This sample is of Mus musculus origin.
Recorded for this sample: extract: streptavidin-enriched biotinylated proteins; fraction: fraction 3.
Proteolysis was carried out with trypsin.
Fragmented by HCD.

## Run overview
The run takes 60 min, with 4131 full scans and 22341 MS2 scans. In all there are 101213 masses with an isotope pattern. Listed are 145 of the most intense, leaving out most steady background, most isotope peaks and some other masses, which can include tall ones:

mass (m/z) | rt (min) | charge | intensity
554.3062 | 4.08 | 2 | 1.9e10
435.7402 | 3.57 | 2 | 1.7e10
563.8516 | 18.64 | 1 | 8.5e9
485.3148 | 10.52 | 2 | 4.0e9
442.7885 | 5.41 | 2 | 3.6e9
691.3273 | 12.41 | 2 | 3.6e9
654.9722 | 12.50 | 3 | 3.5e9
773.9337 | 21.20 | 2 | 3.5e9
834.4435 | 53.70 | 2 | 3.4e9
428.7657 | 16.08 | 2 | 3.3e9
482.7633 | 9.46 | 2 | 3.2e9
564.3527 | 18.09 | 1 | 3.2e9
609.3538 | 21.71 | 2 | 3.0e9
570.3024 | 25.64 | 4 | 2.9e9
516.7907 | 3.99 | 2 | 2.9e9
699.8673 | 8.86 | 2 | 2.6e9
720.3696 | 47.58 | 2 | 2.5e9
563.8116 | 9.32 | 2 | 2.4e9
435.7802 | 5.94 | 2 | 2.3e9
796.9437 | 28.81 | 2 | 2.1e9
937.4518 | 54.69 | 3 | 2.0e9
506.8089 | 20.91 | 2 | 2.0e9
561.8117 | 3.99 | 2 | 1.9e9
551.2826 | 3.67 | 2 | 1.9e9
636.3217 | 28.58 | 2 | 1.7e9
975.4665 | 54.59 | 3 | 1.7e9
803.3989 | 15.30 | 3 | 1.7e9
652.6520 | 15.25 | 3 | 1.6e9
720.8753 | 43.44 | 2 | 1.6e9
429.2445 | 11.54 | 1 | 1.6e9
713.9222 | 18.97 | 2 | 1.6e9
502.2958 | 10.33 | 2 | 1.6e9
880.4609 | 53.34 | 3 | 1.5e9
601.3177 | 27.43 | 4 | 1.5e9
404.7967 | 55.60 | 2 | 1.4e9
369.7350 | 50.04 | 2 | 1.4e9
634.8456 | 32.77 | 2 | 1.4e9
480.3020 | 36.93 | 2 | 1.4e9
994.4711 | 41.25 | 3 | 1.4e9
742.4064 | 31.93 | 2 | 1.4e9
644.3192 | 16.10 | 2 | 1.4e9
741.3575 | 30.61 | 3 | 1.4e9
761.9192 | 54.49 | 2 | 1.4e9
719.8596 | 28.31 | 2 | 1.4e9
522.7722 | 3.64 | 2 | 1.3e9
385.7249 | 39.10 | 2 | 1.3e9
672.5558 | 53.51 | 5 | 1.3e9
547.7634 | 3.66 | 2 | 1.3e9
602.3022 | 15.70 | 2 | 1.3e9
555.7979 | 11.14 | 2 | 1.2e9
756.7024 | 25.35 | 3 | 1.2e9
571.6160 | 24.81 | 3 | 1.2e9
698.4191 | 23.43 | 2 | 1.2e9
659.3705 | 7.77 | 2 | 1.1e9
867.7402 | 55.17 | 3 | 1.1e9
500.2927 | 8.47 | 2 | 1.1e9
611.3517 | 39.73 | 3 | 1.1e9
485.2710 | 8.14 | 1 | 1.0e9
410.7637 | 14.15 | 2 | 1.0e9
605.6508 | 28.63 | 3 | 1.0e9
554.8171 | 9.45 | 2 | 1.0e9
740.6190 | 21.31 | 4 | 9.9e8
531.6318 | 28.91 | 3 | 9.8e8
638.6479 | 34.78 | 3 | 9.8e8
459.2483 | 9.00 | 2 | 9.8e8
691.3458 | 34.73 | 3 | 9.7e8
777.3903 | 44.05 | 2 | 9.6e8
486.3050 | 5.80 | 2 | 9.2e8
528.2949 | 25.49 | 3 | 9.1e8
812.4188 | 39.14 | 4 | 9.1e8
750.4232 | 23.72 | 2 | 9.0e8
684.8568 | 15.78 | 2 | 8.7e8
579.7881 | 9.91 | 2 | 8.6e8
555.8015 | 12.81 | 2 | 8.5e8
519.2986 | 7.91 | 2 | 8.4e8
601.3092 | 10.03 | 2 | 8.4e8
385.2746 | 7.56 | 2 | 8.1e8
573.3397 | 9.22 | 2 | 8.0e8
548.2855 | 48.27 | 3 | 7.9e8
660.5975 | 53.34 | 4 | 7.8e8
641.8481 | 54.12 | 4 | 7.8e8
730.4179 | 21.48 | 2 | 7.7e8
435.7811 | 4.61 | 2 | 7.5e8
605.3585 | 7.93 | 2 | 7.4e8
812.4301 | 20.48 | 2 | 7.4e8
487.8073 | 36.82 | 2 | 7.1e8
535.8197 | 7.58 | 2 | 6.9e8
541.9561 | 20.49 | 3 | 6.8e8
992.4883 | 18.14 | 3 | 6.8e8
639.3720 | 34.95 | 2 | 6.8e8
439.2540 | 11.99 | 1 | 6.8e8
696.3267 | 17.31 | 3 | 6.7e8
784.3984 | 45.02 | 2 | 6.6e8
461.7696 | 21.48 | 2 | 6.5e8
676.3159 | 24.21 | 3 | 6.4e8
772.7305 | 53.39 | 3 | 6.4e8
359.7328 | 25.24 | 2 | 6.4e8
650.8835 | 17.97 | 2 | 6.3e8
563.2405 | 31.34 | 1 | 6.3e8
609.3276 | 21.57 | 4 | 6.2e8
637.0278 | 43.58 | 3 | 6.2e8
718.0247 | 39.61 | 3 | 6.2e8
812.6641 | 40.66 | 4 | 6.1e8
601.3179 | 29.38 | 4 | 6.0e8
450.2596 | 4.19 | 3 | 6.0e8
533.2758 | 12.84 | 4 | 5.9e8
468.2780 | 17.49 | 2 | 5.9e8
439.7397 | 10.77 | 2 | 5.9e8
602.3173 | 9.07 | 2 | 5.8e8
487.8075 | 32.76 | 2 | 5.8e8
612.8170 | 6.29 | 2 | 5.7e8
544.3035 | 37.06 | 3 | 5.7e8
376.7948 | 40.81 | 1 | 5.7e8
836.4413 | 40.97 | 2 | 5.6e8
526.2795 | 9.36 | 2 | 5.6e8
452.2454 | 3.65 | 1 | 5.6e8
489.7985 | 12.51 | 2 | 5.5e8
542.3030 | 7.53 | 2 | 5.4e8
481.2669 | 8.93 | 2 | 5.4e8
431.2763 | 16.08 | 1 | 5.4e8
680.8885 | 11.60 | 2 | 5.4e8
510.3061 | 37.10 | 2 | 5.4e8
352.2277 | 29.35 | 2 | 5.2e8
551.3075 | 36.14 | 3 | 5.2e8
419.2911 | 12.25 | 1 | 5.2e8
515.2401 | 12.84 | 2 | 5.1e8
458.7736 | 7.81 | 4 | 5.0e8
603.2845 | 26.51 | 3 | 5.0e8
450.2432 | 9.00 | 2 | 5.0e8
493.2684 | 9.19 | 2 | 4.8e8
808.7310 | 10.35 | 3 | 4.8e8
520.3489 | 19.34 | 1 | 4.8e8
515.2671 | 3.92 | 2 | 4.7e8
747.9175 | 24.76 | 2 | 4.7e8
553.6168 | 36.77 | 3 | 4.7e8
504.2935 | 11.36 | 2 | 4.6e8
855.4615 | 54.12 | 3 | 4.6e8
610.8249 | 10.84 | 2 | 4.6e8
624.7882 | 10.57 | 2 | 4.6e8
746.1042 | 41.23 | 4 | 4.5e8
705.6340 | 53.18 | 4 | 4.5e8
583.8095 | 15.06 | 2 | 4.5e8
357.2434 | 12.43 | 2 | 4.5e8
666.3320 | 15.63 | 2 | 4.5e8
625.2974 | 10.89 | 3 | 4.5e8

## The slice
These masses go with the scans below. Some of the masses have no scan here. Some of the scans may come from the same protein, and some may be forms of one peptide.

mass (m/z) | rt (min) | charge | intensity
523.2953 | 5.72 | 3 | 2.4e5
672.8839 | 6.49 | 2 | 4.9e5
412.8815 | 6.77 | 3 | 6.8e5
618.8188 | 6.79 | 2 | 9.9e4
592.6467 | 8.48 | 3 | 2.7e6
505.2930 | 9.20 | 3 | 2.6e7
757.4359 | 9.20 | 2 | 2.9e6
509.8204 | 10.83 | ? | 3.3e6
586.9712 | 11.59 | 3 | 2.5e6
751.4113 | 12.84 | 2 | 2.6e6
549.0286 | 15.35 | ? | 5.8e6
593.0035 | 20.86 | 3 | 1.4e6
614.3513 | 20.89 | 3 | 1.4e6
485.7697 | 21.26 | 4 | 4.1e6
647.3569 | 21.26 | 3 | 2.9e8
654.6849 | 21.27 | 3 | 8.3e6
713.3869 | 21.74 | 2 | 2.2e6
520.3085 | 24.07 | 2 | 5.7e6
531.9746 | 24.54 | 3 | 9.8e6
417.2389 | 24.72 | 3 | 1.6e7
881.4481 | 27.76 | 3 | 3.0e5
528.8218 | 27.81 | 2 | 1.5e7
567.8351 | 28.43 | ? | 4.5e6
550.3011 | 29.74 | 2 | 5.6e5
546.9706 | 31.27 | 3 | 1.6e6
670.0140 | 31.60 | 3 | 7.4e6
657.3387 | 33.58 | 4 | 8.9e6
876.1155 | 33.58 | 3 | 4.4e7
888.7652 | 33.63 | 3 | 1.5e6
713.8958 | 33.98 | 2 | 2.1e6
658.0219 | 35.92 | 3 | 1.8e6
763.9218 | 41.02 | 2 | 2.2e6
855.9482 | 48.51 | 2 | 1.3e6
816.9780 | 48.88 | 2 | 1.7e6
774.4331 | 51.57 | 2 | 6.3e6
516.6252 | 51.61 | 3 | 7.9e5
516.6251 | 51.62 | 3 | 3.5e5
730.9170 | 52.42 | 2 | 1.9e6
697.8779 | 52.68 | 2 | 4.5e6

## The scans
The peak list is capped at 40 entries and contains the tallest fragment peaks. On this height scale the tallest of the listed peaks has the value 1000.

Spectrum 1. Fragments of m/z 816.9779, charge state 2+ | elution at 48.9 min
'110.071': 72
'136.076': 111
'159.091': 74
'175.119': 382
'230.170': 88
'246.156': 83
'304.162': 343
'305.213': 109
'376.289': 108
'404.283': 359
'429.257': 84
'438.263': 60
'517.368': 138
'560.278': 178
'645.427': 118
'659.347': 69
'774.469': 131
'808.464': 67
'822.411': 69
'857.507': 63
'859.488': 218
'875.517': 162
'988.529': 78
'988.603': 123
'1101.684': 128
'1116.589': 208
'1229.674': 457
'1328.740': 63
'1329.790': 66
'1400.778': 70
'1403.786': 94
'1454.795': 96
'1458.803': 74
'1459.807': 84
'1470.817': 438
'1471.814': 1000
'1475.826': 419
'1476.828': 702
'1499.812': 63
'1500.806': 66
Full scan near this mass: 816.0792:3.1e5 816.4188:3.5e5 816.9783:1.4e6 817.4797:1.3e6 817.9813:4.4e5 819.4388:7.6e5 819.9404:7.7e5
Identified fragments: y1 (175.119), y2 (304.162), y7 (859.488), y8 (988.529), y9 (1116.589), y10 (1229.674), b1 (404.283), b2 (517.368), b3 (645.427), b4 (774.469), b5 (875.517), b6 (988.603), b7 (1101.684), b9 (1329.790), b5-H2O (857.507), a1 (376.289), p-NH3 2+ (808.464), tag ion (305.213)
Top hit: [TMTpro]-VLQETILVEER (confidence 99%)
Protein: Band 4.1-like protein 3 (Epb41l3, Q9WV92)

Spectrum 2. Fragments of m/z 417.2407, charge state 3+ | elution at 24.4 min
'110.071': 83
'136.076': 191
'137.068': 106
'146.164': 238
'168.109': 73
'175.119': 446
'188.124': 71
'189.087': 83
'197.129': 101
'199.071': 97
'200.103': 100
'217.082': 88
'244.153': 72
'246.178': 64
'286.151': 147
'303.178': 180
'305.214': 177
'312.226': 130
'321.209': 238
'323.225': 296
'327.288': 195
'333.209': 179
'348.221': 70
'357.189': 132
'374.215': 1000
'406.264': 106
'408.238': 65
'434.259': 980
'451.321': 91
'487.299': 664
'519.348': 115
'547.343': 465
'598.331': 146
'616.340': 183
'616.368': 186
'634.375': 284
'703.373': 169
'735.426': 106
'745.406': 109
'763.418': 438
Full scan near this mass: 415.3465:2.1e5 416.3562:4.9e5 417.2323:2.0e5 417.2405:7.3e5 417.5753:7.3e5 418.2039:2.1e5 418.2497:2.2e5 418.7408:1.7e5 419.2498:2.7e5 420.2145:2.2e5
Identified fragments: y1 (175.119), y2 (303.178), y3 (374.215), y4 (487.299), y4 2+ (244.153), y5 (616.340), y6 (703.373), b1 (434.259), b2 (547.343), b3 (634.375), b4 (763.418), y2-NH3 (286.151), y3-NH3 (357.189), y5-H2O (598.331), b3-H2O (616.368), b4-H2O (745.406), a1 (406.264), a2 (519.348), a4 (735.426), SE-CO internal (189.087), SE-H2O internal (199.071), AQ internal (200.103), SE internal (217.082), tag ion (305.214)
Top hit: [TMTpro]-ELSEIAQR (confidence 99%)
Protein: Fructose-bisphosphate aldolase B (Aldob, Q91Y97)

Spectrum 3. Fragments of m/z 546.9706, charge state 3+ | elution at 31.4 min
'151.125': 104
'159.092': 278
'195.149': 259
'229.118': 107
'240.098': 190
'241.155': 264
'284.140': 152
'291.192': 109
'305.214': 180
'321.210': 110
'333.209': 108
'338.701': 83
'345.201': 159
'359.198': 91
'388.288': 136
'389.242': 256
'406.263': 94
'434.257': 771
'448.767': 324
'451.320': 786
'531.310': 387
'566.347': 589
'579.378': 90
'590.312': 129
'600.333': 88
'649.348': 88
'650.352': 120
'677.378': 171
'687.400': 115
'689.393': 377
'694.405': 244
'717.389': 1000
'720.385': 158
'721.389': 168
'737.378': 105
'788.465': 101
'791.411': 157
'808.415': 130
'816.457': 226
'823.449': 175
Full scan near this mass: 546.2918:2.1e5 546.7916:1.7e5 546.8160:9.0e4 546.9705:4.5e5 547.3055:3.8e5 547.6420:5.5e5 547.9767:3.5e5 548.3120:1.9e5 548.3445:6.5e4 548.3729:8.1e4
Identified fragments: y1 (451.320), y2 (566.347), y3 (694.405), y4 (823.449), b1 (434.257), b2 (531.310), b3 (717.389), b4 (816.457), y3-NH3 (677.378), y3-H2O 2+ (338.701), a1 (406.263), a3 (689.393), a4 (788.465), VE internal (229.118), PW internal (284.140), W immonium (159.092), tag ion (305.214)
Top hit: [TMTpro]-EPWVEQDK[TMTpro] (confidence 99%)
Protein: 4-hydroxyphenylpyruvate dioxygenase (Hpd, P49429)

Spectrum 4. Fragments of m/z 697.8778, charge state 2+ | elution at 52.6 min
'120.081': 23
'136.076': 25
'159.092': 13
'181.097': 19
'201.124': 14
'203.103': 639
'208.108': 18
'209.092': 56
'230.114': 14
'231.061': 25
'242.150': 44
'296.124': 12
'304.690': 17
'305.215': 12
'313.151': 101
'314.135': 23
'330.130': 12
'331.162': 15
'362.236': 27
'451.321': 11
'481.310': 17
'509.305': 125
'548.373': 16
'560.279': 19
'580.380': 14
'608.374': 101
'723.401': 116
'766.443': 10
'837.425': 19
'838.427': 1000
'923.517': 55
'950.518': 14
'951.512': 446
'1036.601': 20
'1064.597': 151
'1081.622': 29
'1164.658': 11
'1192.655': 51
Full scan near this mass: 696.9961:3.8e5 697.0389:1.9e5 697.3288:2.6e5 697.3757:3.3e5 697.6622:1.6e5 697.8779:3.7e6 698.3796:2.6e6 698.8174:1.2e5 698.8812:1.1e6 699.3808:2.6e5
Identified fragments: y2 (203.103), y3 (331.162), b1 (362.236), b2 (509.305), b3 (608.374), b4 (723.401), b5 (838.427), b6 (951.512), b7 (1064.597), b8 (1192.655), y3-H2O (313.151), y3-NH3 (314.135), a2 (481.310), a3 (580.380), a6 (923.517), a7 (1036.601), a8 (1164.658), DD internal (231.061), IQ internal (242.150), VDD internal (330.130), F immonium (120.081), tag ion (305.215)
Top hit: [TMTpro]-GFVDDIIQPS (confidence 99%)
Protein: Propionyl-CoA carboxylase beta chain, mitochondrial (Pccb, Q99MN9)

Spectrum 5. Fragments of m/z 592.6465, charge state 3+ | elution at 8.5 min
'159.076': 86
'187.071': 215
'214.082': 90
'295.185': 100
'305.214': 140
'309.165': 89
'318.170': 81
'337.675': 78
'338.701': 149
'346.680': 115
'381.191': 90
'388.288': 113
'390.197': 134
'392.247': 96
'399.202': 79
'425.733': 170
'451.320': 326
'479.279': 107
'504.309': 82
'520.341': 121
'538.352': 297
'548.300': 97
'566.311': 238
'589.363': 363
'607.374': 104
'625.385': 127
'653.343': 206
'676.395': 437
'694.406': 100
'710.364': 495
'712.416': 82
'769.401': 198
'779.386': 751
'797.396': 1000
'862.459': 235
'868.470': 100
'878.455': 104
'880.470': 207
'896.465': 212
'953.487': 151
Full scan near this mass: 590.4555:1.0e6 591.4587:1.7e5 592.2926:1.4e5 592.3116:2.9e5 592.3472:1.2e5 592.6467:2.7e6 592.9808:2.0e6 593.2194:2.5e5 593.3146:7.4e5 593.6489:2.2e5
Identified fragments: nothing assigned
Top hit: not identified

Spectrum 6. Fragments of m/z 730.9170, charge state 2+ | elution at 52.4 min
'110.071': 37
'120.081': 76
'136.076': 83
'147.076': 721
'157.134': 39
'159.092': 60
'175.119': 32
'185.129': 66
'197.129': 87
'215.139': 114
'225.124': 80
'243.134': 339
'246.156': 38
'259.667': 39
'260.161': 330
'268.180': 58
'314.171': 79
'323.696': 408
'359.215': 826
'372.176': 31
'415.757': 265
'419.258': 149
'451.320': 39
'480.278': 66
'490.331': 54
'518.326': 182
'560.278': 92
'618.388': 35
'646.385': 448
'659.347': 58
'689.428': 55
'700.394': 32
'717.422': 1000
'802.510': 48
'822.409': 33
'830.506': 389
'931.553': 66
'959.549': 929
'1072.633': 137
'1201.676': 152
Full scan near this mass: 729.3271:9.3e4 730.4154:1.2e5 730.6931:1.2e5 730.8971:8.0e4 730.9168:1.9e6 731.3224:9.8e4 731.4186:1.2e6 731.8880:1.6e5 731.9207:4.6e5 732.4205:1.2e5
Identified fragments: y1 (147.076), y2 (260.161), b1 (419.258), b2 (518.326), b3 (646.385), b4 (717.422), b5 (830.506), b6 (959.549), b7 (1072.633), b8 (1201.676), y2-NH3 (243.134), y3-NH3 (372.176), b4-NH3 (700.394), a2 (490.331), a3 (618.388), a4 (689.428), a5 (802.510), a6 (931.553), AL-CO internal (157.134), AL internal (185.129), ALE internal (314.171)
Top hit: [TMTpro]-NVQALEIELQ (confidence 99%)
Protein: Keratin, type I cytoskeletal 10 (KRT10, P13645, Homo sapiens) (or a close relative), a common contaminant

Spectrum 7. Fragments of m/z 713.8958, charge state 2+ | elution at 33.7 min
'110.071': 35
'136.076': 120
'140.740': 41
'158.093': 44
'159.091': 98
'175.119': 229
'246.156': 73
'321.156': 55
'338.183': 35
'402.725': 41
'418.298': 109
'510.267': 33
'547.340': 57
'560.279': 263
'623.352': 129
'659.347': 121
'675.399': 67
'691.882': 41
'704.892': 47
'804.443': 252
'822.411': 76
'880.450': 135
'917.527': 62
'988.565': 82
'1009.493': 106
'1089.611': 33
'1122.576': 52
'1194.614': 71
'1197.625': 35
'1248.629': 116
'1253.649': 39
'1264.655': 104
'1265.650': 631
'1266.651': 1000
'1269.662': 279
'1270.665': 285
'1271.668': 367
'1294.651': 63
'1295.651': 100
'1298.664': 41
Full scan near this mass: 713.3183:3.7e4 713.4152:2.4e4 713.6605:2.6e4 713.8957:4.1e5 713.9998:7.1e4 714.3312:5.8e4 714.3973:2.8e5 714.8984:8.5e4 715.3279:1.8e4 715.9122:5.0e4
Identified fragments: y1 (175.119), y2 (338.183), y4 (510.267), y5 (623.352), y7 (880.450), y8 (1009.493), b1 (418.298), b2 (547.340), b3 (675.399), b4 (804.443), b5 (917.527), b6 (988.565), b7 (1089.611), y1-NH3 (158.093), y2-NH3 (321.156), p-H2O 2+ (704.892), Y immonium (136.076)
Top hit: [TMTpro]-LEQEIATYR (confidence 99%)
Protein: Keratin, type I cytoskeletal 14 (Krt14, Q61781) (or a close relative), a common contaminant

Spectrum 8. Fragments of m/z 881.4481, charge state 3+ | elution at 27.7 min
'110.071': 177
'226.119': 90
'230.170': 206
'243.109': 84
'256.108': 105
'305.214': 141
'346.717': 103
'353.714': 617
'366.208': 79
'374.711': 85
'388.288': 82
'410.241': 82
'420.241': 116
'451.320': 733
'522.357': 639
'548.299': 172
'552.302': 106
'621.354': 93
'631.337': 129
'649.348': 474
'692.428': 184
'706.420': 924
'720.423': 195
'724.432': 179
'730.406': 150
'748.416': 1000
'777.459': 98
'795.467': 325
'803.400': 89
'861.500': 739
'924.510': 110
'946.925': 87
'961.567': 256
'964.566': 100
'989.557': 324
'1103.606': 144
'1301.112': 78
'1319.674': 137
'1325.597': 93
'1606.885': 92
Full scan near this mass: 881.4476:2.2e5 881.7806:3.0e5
Identified fragments: y1 (451.320), y2 (522.357), y3 (724.432), y4 (795.467), y5 (924.510), b1 (420.241), b2 (548.299), b3 (649.348), b4 (748.416), b5 (861.500), b6 (989.557), b7 (1103.606), b9 (1319.674), y3-H2O (706.420), y4-H2O (777.459), b3-H2O (631.337), b4-H2O (730.406), a3 (621.354), a4 (720.423), a6 (961.567), QN internal (243.109), tag ion (305.214)
Top hit: [TMTpro]-DQTVIQNTDGNNNEAW[Oxidation]AK[TMTpro] (confidence 90%)
Protein: Serotransferrin (TF, Q29443, Bos taurus), a common contaminant

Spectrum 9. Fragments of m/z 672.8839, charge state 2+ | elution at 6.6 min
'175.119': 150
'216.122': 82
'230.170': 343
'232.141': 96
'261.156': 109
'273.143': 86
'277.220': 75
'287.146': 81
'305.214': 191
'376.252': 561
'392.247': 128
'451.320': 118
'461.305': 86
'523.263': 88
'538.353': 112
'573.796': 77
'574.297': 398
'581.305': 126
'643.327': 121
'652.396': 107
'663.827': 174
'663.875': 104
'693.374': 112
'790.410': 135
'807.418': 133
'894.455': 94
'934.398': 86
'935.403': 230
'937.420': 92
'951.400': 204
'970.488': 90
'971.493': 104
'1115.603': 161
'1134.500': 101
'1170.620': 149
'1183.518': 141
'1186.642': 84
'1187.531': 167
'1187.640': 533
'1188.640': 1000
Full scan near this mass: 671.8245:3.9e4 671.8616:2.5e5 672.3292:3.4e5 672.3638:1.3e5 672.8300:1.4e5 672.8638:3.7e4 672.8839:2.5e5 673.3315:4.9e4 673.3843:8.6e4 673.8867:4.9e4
Identified fragments: y1 (451.320), y2 (538.353), y3 (652.396), b1 (392.247), b4 (693.374), b5 (807.418), b6 (894.455), p-H2O 2+ (663.875), tag ion (305.214)
Top hit: [TMTpro]-SATENSK[TMTpro] (confidence 90%)
Protein: Breast carcinoma-amplified sequence 1 homolog (Bcas1, Q80YN3)

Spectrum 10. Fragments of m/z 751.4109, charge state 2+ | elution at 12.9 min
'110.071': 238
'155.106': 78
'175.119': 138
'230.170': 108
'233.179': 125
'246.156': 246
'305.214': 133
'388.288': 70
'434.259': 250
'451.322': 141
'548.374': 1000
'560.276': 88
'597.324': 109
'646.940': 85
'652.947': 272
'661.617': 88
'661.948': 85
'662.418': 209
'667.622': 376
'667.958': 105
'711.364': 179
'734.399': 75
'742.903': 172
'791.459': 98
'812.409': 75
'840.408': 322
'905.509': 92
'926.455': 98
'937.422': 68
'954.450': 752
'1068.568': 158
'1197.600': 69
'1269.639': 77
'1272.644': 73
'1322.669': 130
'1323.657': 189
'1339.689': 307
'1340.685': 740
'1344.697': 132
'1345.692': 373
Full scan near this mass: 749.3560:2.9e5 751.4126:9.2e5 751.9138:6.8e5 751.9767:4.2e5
Identified fragments: y1 (451.322), y2 (548.374), y3 (662.418), y4 (791.459), y5 (905.509), y6 (1068.568), b1 (434.259), b2 (597.324), b3 (711.364), b4 (840.408), b5 (954.450), b5-NH3 (937.422), a4 (812.409), a5 (926.455), p-NH3 2+ (742.903), tag ion (305.214)
Top hit: [TMTpro]-EYNENPK[TMTpro] (confidence 99%)
Protein: X-linked retinitis pigmentosa GTPase regulator (Rpgr, Q9R0X5)

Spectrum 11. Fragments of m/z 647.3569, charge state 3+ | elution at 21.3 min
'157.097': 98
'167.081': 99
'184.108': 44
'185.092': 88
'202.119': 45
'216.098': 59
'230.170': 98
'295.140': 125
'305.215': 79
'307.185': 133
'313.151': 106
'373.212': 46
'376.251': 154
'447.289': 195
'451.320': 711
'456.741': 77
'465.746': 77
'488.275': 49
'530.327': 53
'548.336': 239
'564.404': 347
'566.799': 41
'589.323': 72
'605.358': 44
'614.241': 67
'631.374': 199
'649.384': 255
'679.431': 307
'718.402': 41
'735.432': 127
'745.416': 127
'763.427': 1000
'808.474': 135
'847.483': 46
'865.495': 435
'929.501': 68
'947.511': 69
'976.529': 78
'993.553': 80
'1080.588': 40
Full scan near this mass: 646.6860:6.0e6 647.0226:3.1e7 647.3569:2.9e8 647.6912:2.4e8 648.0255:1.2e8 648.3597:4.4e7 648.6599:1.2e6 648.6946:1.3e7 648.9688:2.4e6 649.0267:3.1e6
Identified fragments: y1 (451.320), y2 (564.404), y3 (679.431), y4 (808.474), y5 (865.495), y6 (993.553), y7 (1080.588), y8 2+ (589.323), b1 (376.251), b2 (447.289), b3 (548.336), b4 (649.384), b5 (763.427), b7 (947.511), y5-H2O (847.483), y6-NH3 (976.529), y6-H2O 2+ (488.275), b3-H2O (530.327), b4-H2O (631.374), b5-H2O (745.416), b7-H2O (929.501), a5 (735.432), PS-CO internal (157.097), PS-H2O internal (167.081), PS internal (185.092), TN internal (216.098), TNP-H2O internal (295.140), TNP internal (313.151), PSQGED internal (614.241), tag ion (305.215)
Top hit: [TMTpro]-AATTNPSQGEDLK[TMTpro] (confidence 99%)
Protein: Neural cell adhesion molecule 1 (Ncam1, P13595)

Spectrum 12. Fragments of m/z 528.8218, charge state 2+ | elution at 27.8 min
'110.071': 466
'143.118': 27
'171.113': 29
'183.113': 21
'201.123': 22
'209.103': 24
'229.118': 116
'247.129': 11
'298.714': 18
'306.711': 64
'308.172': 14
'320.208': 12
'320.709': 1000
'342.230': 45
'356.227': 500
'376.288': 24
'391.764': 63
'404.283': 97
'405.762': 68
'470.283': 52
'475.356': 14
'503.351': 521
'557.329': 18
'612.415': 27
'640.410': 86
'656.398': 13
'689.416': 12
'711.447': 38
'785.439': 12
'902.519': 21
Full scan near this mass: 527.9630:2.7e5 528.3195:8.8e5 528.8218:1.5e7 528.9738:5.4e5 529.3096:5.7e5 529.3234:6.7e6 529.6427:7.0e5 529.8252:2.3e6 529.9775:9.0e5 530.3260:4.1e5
Identified fragments: y2 (247.129), b1 (404.283), b2 (503.351), b3 (640.410), b4 (711.447), b4 2+ (356.227), b5 2+ (405.762), b6 2+ (470.283), y2-H2O (229.118), a1 (376.288), a2 (475.356), a3 (612.415), AV-CO internal (143.118), AV internal (171.113), HA internal (209.103), VHA internal (308.172), H immonium (110.071)
Top hit: [TMTpro]-VVHAVEV (confidence 99%)
Protein: Alpha-2-HS-glycoprotein (AHSG, P12763, Bos taurus), a common contaminant

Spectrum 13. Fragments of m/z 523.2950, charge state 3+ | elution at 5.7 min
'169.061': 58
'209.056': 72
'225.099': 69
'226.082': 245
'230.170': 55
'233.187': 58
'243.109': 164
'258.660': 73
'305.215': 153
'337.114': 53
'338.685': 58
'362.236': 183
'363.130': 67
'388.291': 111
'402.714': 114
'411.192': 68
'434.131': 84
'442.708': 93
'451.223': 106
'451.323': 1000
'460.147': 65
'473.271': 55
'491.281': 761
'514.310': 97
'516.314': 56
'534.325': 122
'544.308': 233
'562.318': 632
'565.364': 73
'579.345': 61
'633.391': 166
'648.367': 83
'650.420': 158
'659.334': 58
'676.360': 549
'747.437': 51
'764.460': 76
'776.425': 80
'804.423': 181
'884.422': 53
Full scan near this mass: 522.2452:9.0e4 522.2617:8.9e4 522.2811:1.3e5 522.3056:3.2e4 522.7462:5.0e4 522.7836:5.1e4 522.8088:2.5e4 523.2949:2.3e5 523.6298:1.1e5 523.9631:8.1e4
Identified fragments: y1 (451.323), y3 (650.420), y4 (764.460), b1 (362.236), b2 (491.281), b3 (562.318), b4 (676.360), b5 (804.423), y3-NH3 (633.391), y4-NH3 (747.437), b2-H2O (473.271), b3-H2O (544.308), b4-NH3 (659.334), a3 (534.325), a4 (648.367), a5 (776.425), NQ internal (243.109), tag ion (305.215)
Top hit: [TMTpro]-GEANQNQAK[TMTpro] (confidence 99%)
Protein: Ribosome-binding protein 1 (Rrbp1, Q99PL5)

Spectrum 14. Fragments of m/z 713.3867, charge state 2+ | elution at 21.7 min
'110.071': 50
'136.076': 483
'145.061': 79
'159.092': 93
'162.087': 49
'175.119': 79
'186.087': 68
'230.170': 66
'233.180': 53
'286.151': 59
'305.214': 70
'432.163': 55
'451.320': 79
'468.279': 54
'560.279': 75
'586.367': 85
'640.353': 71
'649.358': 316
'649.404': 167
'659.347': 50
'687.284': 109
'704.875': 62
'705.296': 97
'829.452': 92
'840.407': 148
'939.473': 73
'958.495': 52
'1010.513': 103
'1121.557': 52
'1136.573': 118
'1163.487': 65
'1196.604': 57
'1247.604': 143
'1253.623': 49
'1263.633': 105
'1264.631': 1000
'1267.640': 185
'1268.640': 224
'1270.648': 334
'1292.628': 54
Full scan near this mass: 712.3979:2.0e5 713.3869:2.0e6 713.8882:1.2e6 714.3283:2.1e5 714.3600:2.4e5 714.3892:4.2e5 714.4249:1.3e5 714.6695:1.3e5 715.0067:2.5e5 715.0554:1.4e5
Identified fragments: y5 (586.367), y7 (829.452), y8 (958.495), b1 (468.279), b4 (840.407), b5 (939.473), b6 (1010.513), b8 2+ (640.353), y2-NH3 (286.151), p-NH3 2+ (704.875), Y immonium (136.076), tag ion (305.214)
Top hit: [TMTpro]-YENEVALRQ (confidence 99%)
Protein: Keratin, type I cytoskeletal 10 (KRT10, P13645, Homo sapiens) (or a close relative), a common contaminant

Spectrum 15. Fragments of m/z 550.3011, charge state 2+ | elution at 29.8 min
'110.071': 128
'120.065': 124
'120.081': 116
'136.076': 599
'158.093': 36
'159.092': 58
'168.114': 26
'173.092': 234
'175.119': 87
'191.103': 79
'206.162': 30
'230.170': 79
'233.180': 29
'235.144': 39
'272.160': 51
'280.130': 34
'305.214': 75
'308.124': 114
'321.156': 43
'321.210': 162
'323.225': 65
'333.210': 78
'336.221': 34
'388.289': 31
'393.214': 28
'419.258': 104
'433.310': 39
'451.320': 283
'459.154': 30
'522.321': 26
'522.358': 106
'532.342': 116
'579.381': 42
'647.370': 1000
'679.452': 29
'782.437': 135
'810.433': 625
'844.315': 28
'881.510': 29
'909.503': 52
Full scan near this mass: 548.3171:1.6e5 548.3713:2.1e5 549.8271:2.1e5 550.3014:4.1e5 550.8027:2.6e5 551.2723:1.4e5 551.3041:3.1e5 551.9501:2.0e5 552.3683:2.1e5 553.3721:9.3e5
Identified fragments: y1 (120.065), y2 (191.103), b1 (419.258), b2 (532.342), b3 (647.370), b4 (810.433), b5 (909.503), y2-H2O (173.092), y3-H2O (272.160), a4 (782.437), a5 (881.510), Y immonium (136.076), tag ion (305.214)
Top hit: [TMTpro]-NLDYVAT (confidence 99%)
Protein: Aspartate aminotransferase, cytoplasmic (Got1, P05201)

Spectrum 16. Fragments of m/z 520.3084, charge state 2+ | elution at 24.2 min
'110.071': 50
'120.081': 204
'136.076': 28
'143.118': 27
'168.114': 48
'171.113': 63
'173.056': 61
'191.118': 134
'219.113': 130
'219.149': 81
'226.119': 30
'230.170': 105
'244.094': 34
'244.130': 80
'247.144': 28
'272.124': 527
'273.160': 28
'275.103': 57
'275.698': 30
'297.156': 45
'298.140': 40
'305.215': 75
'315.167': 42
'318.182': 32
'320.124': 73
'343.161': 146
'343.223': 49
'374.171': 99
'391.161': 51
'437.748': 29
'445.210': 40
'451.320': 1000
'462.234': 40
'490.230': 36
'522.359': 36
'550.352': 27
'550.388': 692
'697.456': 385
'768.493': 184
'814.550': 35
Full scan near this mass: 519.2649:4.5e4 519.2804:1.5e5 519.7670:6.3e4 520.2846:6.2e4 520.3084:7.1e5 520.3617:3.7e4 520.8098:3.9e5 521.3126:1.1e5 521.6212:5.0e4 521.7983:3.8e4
Identified fragments: y1 (451.320), y2 (550.388), y3 (697.456), y4 (768.493), b2 (173.056), b3 (272.124), b4 (343.161), b5 (490.230), a3 (244.130), a4 (315.167), a5 (462.234), VA-CO internal (143.118), VA internal (171.113), AF-CO internal (191.118), AF internal (219.113), FV-CO internal (219.149), FV internal (247.144), VAF internal (318.182), F immonium (120.081), tag ion (305.215)
Top hit: GDVAFVK[TMTpro] (confidence 95%)
Protein: Serotransferrin (TF, Q29443, Bos taurus) (or a close relative), a common contaminant

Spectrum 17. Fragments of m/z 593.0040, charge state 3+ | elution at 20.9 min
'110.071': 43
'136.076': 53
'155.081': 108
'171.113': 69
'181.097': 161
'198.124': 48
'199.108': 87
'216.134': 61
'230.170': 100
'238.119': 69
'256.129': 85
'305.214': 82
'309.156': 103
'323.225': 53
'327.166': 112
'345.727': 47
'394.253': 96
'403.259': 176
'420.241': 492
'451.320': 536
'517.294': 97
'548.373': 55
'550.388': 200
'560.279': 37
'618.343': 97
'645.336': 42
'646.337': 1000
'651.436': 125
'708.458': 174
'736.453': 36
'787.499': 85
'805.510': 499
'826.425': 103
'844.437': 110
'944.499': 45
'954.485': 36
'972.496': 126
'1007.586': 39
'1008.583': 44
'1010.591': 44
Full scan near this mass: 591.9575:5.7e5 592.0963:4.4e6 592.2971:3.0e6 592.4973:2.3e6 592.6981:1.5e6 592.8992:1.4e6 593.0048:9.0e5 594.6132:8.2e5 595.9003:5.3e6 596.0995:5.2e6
Identified fragments: y1 (451.320), y2 (550.388), y3 (651.436), y4 (708.458), y5 (805.510), y5 2+ (403.259), b1 (420.241), b2 (517.294), b3 (646.337), b5 (844.437), b6 (972.496), y4-H2O 2+ (345.727), y5-H2O (787.499), y5-H2O 2+ (394.253), b5-H2O (826.425), b6-H2O (954.485), a3 (618.343), a6 (944.499), PG internal (155.081), PT-CO internal (171.113), PT-H2O internal (181.097), PT internal (199.108), PGT-H2O internal (238.119), PGT internal (256.129), PTQ-H2O internal (309.156), PTQ internal (327.166), tag ion (305.214)
Top hit: [TMTpro]-DPEPTQPGTVK[TMTpro] (confidence 99%)
Protein: Neural cell adhesion molecule 1 (Ncam1, P13595)

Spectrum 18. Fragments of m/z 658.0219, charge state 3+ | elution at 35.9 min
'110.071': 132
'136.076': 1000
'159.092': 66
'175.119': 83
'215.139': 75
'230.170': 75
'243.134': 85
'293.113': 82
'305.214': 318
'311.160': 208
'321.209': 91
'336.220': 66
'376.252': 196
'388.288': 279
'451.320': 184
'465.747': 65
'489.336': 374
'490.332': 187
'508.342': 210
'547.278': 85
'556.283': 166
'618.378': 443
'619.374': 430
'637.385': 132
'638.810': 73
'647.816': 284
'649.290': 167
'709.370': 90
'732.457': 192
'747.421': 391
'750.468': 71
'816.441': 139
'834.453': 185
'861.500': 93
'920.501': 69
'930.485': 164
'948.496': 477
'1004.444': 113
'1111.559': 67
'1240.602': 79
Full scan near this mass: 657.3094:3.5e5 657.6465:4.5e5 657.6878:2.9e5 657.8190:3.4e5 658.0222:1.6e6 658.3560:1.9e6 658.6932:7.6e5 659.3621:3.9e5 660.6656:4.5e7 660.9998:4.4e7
Identified fragments: y1 (451.320), y2 (508.342), y3 (619.374), y4 (732.457), y5 (861.500), b1 (376.252), b2 (489.336), b3 (618.378), b4 (747.421), b5 (834.453), b6 (948.496), b7 (1111.559), b8 (1240.602), y2-H2O (490.332), b5-H2O (816.441), b6-H2O (930.485), a6 (920.501), LE-CO internal (215.139), LE internal (243.134), YE internal (293.113), Y immonium (136.076), tag ion (305.214)
Top hit: [TMTpro]-ALEESNYELE[Dehydrated]GK[TMTpro] (confidence 65%); alternatively [TMTpro]-ALEESNYE[Dehydrated]LEGK[TMTpro] (confidence 20%)
These differ only in where the modification sits.
Protein: Keratin, type I cytoskeletal 10 (KRT10, P13645, Homo sapiens) (or a close relative), a common contaminant

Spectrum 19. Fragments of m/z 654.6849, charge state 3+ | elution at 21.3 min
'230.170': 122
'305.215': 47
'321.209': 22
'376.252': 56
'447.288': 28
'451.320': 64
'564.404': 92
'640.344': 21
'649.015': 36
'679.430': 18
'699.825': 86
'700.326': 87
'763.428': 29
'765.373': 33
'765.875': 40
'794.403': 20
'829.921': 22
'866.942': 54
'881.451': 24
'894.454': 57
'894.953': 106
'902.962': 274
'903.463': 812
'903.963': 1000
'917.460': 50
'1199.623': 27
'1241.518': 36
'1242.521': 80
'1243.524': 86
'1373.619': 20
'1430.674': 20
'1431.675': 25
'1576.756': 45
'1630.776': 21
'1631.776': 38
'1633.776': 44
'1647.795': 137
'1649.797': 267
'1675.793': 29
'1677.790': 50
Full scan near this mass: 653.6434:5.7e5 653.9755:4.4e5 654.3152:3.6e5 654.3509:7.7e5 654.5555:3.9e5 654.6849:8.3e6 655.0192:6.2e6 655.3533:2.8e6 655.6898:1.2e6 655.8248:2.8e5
Identified fragments: y1 (451.320), y2 (564.404), y3 (679.430), y8 (1199.623), b1 (376.252), b2 (447.288), b5 (763.428), p-NH3 3+ (649.015), tag ion (305.215)
Top hit: [TMTpro]-AATTNPSQGEDLK[TMTpro], carrying a sodium ion in place of a proton (+21.982 Da) at an undetermined site (confidence 40%)
Protein: Neural cell adhesion molecule 1 (Ncam1, P13595), if the peptide is right

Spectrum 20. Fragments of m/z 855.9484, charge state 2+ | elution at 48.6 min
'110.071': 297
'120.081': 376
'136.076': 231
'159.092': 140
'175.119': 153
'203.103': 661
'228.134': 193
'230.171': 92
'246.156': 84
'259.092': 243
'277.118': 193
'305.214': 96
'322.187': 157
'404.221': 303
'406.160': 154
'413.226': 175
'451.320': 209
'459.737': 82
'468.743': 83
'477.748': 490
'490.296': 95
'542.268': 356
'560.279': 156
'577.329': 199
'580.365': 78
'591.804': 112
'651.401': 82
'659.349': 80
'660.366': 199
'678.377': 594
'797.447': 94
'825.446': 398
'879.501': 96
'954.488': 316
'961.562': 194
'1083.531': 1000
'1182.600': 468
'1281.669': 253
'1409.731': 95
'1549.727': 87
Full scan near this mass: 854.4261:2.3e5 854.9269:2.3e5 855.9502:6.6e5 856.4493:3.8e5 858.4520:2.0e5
Identified fragments: y2 (203.103), b2 (490.296), b3 (577.329), b4 (678.377), b5 (825.446), b6 (954.488), b7 (1083.531), b8 (1182.600), b9 (1281.669), b10 (1409.731), b4-H2O (660.366), a5 (797.447), VQ internal (228.134), EE internal (259.092), FE internal (277.118), FEE internal (406.160), F immonium (120.081), tag ion (305.214)
Top hit: [TMTpro]-NASTFEEVVQVPS (confidence 99%)
Protein: Src substrate cortactin (Cttn, Q60598)

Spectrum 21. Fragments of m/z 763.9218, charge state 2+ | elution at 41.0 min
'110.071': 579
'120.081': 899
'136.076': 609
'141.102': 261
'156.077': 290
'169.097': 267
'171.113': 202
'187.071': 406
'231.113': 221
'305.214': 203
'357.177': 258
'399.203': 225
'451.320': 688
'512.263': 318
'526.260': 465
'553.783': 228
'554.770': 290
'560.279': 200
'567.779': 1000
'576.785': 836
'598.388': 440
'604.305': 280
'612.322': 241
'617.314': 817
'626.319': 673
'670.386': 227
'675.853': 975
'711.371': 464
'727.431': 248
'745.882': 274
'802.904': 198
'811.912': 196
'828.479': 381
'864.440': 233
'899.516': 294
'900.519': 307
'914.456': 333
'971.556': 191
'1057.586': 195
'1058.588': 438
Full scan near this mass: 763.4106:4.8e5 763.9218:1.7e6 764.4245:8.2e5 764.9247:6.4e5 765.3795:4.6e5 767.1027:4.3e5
Identified fragments: y1 (451.320), y2 (598.388), y3 (727.431), y4 (828.479), y5 (899.516), y7 (1057.586), b2 (171.113), b4 (357.177), F immonium (120.081), tag ion (305.214), y5 13C (900.519)
Top hit: GLGEISAATEFK[TMTpro] (confidence 99%)
Protein: Neural cell adhesion molecule 1 (Ncam1, P13595)

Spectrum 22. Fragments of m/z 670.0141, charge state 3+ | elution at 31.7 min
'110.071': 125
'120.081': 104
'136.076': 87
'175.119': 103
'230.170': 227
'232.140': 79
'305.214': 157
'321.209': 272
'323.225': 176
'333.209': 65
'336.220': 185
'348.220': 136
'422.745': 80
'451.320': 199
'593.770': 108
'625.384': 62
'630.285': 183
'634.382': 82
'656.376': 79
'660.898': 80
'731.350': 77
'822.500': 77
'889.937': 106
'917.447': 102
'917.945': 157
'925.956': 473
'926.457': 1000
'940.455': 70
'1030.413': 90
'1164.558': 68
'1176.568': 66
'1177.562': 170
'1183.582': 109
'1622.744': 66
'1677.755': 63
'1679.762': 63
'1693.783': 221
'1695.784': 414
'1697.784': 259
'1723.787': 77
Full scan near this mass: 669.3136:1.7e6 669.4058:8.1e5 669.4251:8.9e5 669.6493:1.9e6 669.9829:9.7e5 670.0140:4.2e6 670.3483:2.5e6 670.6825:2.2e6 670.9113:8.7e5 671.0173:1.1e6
Identified fragments: y1 (451.320), y5 (822.500), y11 2+ (731.350), y9-NH3 2+ (630.285), tag ion (305.214)
Top hit: [TMTpro]-LEGQMGEDGNSIK[TMTpro] with a sodium ion in place of a proton (+21.982 Da) (unlocalised) (confidence 40%)
Protein: Neural cell adhesion molecule 1 (Ncam1, P13595), if the peptide is right

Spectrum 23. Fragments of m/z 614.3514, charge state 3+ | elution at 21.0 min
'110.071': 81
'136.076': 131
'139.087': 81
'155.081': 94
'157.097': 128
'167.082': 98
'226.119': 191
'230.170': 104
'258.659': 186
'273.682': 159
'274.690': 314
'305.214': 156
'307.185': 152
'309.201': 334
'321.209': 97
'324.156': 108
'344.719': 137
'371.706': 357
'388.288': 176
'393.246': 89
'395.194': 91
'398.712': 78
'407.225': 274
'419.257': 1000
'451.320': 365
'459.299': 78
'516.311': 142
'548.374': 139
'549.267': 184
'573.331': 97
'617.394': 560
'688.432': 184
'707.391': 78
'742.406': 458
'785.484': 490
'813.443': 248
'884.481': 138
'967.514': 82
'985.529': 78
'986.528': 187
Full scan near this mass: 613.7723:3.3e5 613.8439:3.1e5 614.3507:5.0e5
Identified fragments: y1 (451.320), y2 (548.374), y2 2+ (274.690), y3 (617.394), y3 2+ (309.201), y4 (688.432), y4 2+ (344.719), y5 (785.484), y5 2+ (393.246), b1 (419.257), b2 (516.311), b4 (742.406), b5 (813.443), b6 (884.481), b7 (985.529), b7-H2O (967.514), S[Dehydrated]P-CO internal (139.087), S[Dehydrated]P internal (167.082), PPE internal (324.156), PPEA internal (395.194), tag ion (305.214)
Top hit: [TMTpro]-NPPEAATAPAS[Dehydrated]PK[TMTpro] (confidence 90%)
Protein: Neural cell adhesion molecule 1 (Ncam1, P13595)

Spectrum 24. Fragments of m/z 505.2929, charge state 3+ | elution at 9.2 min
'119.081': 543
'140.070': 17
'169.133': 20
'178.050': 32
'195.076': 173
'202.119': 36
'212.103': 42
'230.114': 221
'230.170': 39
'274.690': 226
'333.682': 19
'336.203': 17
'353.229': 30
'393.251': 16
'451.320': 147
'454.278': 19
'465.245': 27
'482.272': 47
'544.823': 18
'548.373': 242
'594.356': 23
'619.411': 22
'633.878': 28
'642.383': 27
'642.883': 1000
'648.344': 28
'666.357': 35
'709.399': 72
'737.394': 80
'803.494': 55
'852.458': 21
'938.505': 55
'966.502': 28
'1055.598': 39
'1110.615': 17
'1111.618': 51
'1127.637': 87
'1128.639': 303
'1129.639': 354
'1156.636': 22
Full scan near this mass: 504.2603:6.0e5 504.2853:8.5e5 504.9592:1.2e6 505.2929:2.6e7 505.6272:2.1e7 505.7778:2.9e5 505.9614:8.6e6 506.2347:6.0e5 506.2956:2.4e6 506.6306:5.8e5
Identified fragments: y1 (451.320), y2 (548.373), y2 2+ (274.690), y3 (619.411), y5 (803.494), y7 2+ (544.823), y8 2+ (594.356), y9 2+ (642.883), b2 (230.114), b9 (966.502), y9-H2O 2+ (633.878), b2-H2O (212.103), a2 (202.119), a9 (938.505), PVR internal (353.229), PVRE internal (482.272), PVREPS internal (666.357)
Top hit: TQPVREPSAPK[TMTpro] (confidence 99%)
Protein: Neural cell adhesion molecule 1 (Ncam1, P13595)

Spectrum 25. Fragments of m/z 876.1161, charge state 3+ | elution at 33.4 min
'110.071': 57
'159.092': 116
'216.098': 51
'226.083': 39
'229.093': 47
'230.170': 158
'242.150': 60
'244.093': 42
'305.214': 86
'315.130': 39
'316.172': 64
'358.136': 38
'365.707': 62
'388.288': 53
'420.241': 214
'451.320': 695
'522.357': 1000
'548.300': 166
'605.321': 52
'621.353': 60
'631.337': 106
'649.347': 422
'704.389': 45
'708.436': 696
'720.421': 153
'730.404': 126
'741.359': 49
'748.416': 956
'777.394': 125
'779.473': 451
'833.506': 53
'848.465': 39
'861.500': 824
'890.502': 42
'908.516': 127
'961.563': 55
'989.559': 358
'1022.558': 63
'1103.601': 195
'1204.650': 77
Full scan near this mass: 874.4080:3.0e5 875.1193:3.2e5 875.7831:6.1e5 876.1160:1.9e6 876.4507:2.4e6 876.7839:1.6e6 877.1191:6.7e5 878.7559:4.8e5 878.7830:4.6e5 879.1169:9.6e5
Relative to scan 8, the neutral mass is about 16.00 Da lighter. The peaks in common include scan 8's b2, b3, b4, b5, b6, b7, y1 and y2. Moved by the same mass: scan 8's y3 to 708.436, y4 to 779.473, y5 to 908.516.
Identified fragments: y1 (451.320), y2 (522.357), y3 (708.436), y4 (779.473), y5 (908.516), y6 (1022.558), b1 (420.241), b2 (548.300), b3 (649.347), b4 (748.416), b5 (861.500), b6 (989.559), b7 (1103.601), b8 (1204.650), y5-H2O (890.502), b3-H2O (631.337), b4-H2O (730.404), a3 (621.353), a4 (720.421), a5 (833.506), a6 (961.563), NT internal (216.098), NE-H2O internal (226.083), NN internal (229.093), IQ internal (242.150), NE internal (244.093), NEA internal (315.130), NNE internal (358.136), W immonium (159.092), tag ion (305.214)
Top hit: [TMTpro]-DQTVIQNTDGNNNEAWAK[TMTpro] (confidence 99%)
Protein: Serotransferrin (TF, Q29443, Bos taurus), a common contaminant

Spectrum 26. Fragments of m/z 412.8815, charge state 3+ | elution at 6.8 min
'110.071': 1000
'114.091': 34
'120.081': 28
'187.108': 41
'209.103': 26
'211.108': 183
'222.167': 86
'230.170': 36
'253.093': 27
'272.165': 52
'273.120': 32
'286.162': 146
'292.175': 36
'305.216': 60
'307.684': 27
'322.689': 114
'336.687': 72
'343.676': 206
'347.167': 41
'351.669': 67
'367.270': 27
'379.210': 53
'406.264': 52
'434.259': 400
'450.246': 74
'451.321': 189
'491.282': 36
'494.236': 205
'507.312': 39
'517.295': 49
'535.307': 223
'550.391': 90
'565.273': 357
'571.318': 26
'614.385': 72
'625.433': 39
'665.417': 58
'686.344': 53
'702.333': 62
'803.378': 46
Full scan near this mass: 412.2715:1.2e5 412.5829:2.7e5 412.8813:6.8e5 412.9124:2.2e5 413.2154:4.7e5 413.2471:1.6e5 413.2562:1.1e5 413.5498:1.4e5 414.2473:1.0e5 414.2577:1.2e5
Identified fragments: y3 (347.167), y4 (494.236), y5 (565.273), y6 (702.333), y6 2+ (351.669), y7 (803.378), b1 (434.259), b2 (535.307), b3 2+ (336.687), y2-NH3 (273.120), b2-H2O (517.295), a1 (406.264), a2 (507.312), HA internal (209.103), H immonium (110.071), F immonium (120.081), tag ion (305.216)
Top hit: [TMTpro]-ETHAFGRD (confidence 98%)
Protein: Ester hydrolase C11orf54 homolog (Q91V76)

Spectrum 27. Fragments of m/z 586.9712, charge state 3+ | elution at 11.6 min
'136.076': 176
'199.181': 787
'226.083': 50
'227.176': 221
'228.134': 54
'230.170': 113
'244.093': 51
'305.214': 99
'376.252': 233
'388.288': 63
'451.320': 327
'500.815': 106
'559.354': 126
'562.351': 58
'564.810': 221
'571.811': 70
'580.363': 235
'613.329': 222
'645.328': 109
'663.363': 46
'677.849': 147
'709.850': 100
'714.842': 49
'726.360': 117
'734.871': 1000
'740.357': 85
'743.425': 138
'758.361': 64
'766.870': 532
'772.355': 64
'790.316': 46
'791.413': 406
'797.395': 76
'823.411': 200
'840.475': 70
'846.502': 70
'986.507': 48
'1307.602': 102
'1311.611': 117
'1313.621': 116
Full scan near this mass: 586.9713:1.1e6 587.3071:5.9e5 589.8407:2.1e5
Identified fragments: y1 (451.320), y2 (580.363), y3 (743.425), y5 (986.507), y6 2+ (571.811), y7 2+ (645.328), y8 2+ (709.850), y9 2+ (766.870), y10 2+ (823.411), b2 (227.176), y2-H2O (562.351), y7-CH4SO 2+ (613.329), y8-CH4SO 2+ (677.849), y9-CH4SO 2+ (734.871), y9-NH3 2+ (758.361), y10-CH4SO 2+ (791.413), a2 (199.181), NE-H2O internal (226.083), LN internal (228.134), NE internal (244.093), Y immonium (136.076), tag ion (305.214)
Top hit: ILNEM[Oxidation]RDQYEK[TMTpro] (confidence 99%)
Protein: Keratin, type I cytoskeletal 14 (Krt14, Q61781) (or a close relative), a common contaminant

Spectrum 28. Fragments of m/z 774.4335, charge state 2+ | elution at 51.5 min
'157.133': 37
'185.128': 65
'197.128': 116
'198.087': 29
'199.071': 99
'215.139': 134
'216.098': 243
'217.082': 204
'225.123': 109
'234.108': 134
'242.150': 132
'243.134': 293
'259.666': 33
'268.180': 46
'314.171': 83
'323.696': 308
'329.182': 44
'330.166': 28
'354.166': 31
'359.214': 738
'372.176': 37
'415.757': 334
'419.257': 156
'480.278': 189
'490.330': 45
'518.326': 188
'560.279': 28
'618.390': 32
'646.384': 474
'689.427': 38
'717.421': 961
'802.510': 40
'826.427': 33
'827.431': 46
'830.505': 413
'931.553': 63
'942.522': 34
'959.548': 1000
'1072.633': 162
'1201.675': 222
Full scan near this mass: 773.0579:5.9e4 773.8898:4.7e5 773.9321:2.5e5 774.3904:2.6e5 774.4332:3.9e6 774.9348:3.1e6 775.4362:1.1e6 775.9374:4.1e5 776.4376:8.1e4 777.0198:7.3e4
Relative to scan 6, this peptide measures about 87.03 Da heavier. Recurring here: scan 6's b1, b2, b3, b4, b5, b6, b7 and b8. Moved by the same mass: that scan's y1 to 234.108 (y2 here).
Identified fragments: y2 (234.108), b1 (419.257), b2 (518.326), b3 (646.384), b4 (717.421), b5 (830.505), b6 (959.548), b7 (1072.633), b8 (1201.675), y2-H2O (216.098), y2-NH3 (217.082), y3-H2O (329.182), y3-NH3 (330.166), b6-NH3 (942.522), a2 (490.330), a3 (618.390), a4 (689.427), a5 (802.510), a6 (931.553), AL-CO internal (157.133), AL internal (185.128), LE-CO internal (215.139), LE-H2O internal (225.123), LQ internal (242.150), LE internal (243.134), ALE internal (314.171), EIE-H2O internal (354.166), EIE internal (372.176)
Top hit: [TMTpro]-NVQALEIELQS (confidence 99%)
Protein: Keratin, type I cytoskeletal 10 (KRT10, P13645, Homo sapiens) (or a close relative), a common contaminant

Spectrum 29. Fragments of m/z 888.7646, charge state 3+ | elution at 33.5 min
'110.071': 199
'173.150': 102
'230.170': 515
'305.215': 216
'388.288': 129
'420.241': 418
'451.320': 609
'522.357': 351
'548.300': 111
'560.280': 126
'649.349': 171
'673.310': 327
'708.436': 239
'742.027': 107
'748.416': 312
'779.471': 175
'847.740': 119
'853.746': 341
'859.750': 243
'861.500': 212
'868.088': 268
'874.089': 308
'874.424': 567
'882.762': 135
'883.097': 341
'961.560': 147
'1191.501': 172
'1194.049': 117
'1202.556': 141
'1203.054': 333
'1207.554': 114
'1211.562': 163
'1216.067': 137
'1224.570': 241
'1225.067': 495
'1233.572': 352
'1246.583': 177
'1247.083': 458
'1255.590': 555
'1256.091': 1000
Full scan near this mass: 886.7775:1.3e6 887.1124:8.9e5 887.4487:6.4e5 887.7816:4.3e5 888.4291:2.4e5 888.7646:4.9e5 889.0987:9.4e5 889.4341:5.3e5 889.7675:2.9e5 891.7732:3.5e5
Relative to scan 25, this peptide measures about 37.95 Da heavier. The peaks in common include scan 25's b2, b3, b4, b5, y1, y2, y3 and y4.
Identified fragments: y1 (451.320), y2 (522.357), y3 (708.436), y4 (779.471), b1 (420.241), b2 (548.300), b3 (649.349), b4 (748.416), b5 (861.500), p-H2O 3+ (882.762), p-NH3 3+ (883.097), tag ion (305.215)
Top hit: [TMTpro]-DQTVIQNTDGNNNEAWAK[TMTpro], carrying a calcium ion in place of two protons (+37.947 Da) at an undetermined site (confidence 90%)
Protein: Serotransferrin (TF, Q29443, Bos taurus), a common contaminant

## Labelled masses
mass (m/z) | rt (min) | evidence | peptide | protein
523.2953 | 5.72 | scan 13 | [TMTpro]-GEANQNQAK[TMTpro] | Rrbp1
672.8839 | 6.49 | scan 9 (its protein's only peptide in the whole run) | [TMTpro]-SATENSK[TMTpro] | Bcas1 (rests on one peptide)
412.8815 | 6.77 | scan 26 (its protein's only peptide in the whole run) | [TMTpro]-ETHAFGRD | Ester hydrolase C11orf54 homolog (Q91V76) (rests on one peptide)
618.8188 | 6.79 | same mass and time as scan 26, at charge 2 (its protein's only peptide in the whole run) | [TMTpro]-ETHAFGRD | Ester hydrolase C11orf54 homolog (Q91V76) (rests on one peptide)
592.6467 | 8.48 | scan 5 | not assigned | -
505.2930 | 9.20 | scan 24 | TQPVREPSAPK[TMTpro] | Ncam1
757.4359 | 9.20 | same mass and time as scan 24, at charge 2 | TQPVREPSAPK[TMTpro] | Ncam1
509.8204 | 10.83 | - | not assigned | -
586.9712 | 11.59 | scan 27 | ILNEM[Oxidation]RDQYEK[TMTpro] | Krt14 (or a close relative), a contaminant
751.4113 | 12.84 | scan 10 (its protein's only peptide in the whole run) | [TMTpro]-EYNENPK[TMTpro] | Rpgr (rests on one peptide)
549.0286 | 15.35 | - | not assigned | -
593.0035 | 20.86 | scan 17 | [TMTpro]-DPEPTQPGTVK[TMTpro] | Ncam1
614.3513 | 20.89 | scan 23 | [TMTpro]-NPPEAATAPAS[Dehydrated]PK[TMTpro] | Ncam1
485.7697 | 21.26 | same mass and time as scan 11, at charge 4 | [TMTpro]-AATTNPSQGEDLK[TMTpro] | Ncam1
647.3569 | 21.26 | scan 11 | [TMTpro]-AATTNPSQGEDLK[TMTpro] | Ncam1
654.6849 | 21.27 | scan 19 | [TMTpro]-AATTNPSQGEDLK[TMTpro] + a sodium ion in place of a proton (+21.982 Da) (site open) (only a guess) | Ncam1, if the peptide is right
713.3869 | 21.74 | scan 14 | [TMTpro]-YENEVALRQ | KRT10 of Homo sapiens (or a close relative), a contaminant
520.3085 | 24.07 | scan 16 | GDVAFVK[TMTpro] | TF of Bos taurus (or a close relative), a contaminant
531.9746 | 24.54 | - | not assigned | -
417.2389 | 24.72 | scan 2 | [TMTpro]-ELSEIAQR | Aldob
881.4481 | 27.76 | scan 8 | [TMTpro]-DQTVIQNTDGNNNEAW[Oxidation]AK[TMTpro] | TF of Bos taurus, a contaminant
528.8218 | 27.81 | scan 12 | [TMTpro]-VVHAVEV | AHSG of Bos taurus, a contaminant
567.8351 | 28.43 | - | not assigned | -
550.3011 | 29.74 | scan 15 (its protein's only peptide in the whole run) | [TMTpro]-NLDYVAT | Got1 (rests on one peptide)
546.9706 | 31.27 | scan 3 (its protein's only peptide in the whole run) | [TMTpro]-EPWVEQDK[TMTpro] | Hpd (rests on one peptide)
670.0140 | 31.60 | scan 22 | [TMTpro]-LEGQMGEDGNSIK[TMTpro] with a sodium ion in place of a proton (+21.982 Da) (unlocalised) (only a guess) | Ncam1, if the peptide is right
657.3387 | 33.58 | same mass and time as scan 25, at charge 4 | [TMTpro]-DQTVIQNTDGNNNEAWAK[TMTpro] | TF of Bos taurus, a contaminant
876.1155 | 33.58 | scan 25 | [TMTpro]-DQTVIQNTDGNNNEAWAK[TMTpro] | TF of Bos taurus, a contaminant
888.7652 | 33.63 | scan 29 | [TMTpro]-DQTVIQNTDGNNNEAWAK[TMTpro] plus a calcium ion in place of two protons (+37.947 Da), site not determined | TF of Bos taurus, a contaminant
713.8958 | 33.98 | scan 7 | [TMTpro]-LEQEIATYR | Krt14 (or a close relative), a contaminant
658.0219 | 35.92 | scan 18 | [TMTpro]-ALEESNYELE[Dehydrated]GK[TMTpro] (site uncertain) | KRT10 of Homo sapiens (or a close relative), a contaminant
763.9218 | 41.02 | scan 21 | GLGEISAATEFK[TMTpro] | Ncam1
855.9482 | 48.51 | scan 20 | [TMTpro]-NASTFEEVVQVPS | Cttn
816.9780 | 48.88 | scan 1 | [TMTpro]-VLQETILVEER | Epb41l3
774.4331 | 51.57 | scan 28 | [TMTpro]-NVQALEIELQS | KRT10 of Homo sapiens (or a close relative), a contaminant
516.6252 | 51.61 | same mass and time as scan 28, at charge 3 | [TMTpro]-NVQALEIELQS | KRT10 of Homo sapiens (or a close relative), a contaminant
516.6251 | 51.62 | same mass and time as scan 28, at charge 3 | [TMTpro]-NVQALEIELQS | KRT10 of Homo sapiens (or a close relative), a contaminant
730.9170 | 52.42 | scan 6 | [TMTpro]-NVQALEIELQ | KRT10 of Homo sapiens (or a close relative), a contaminant
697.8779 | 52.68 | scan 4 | [TMTpro]-GFVDDIIQPS | Pccb

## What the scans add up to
- Scans 6, 14, 18 and 28: 4 peptides of Keratin, type I cytoskeletal 10 (KRT10, P13645, Homo sapiens), a common contaminant. These scans cover residues 166-177, 238-246 and 371-381 of its 584 residues.
- Scans 7 and 27: 2 peptides of Keratin, type I cytoskeletal 14 (Krt14, Q61781), a common contaminant. These scans cover residues 289-299 and 414-422 of its 484 residues. Each could also come from a close relative.
- Scans 8, 16, 25 and 29: 2 peptides of Serotransferrin (TF, Q29443, Bos taurus), a common contaminant. These scans cover residues 223-229 and 561-578 of its 704 residues. 1 of the peptides could also come from a close relative.
- Scans 11, 17, 21, 23 and 24: 5 peptides of Neural cell adhesion molecule 1 (Ncam1, P13595). These scans cover residues 584-606, 984-1007 and 1010-1022 of its 1115 residues. Scans 19 and 22 may belong here too.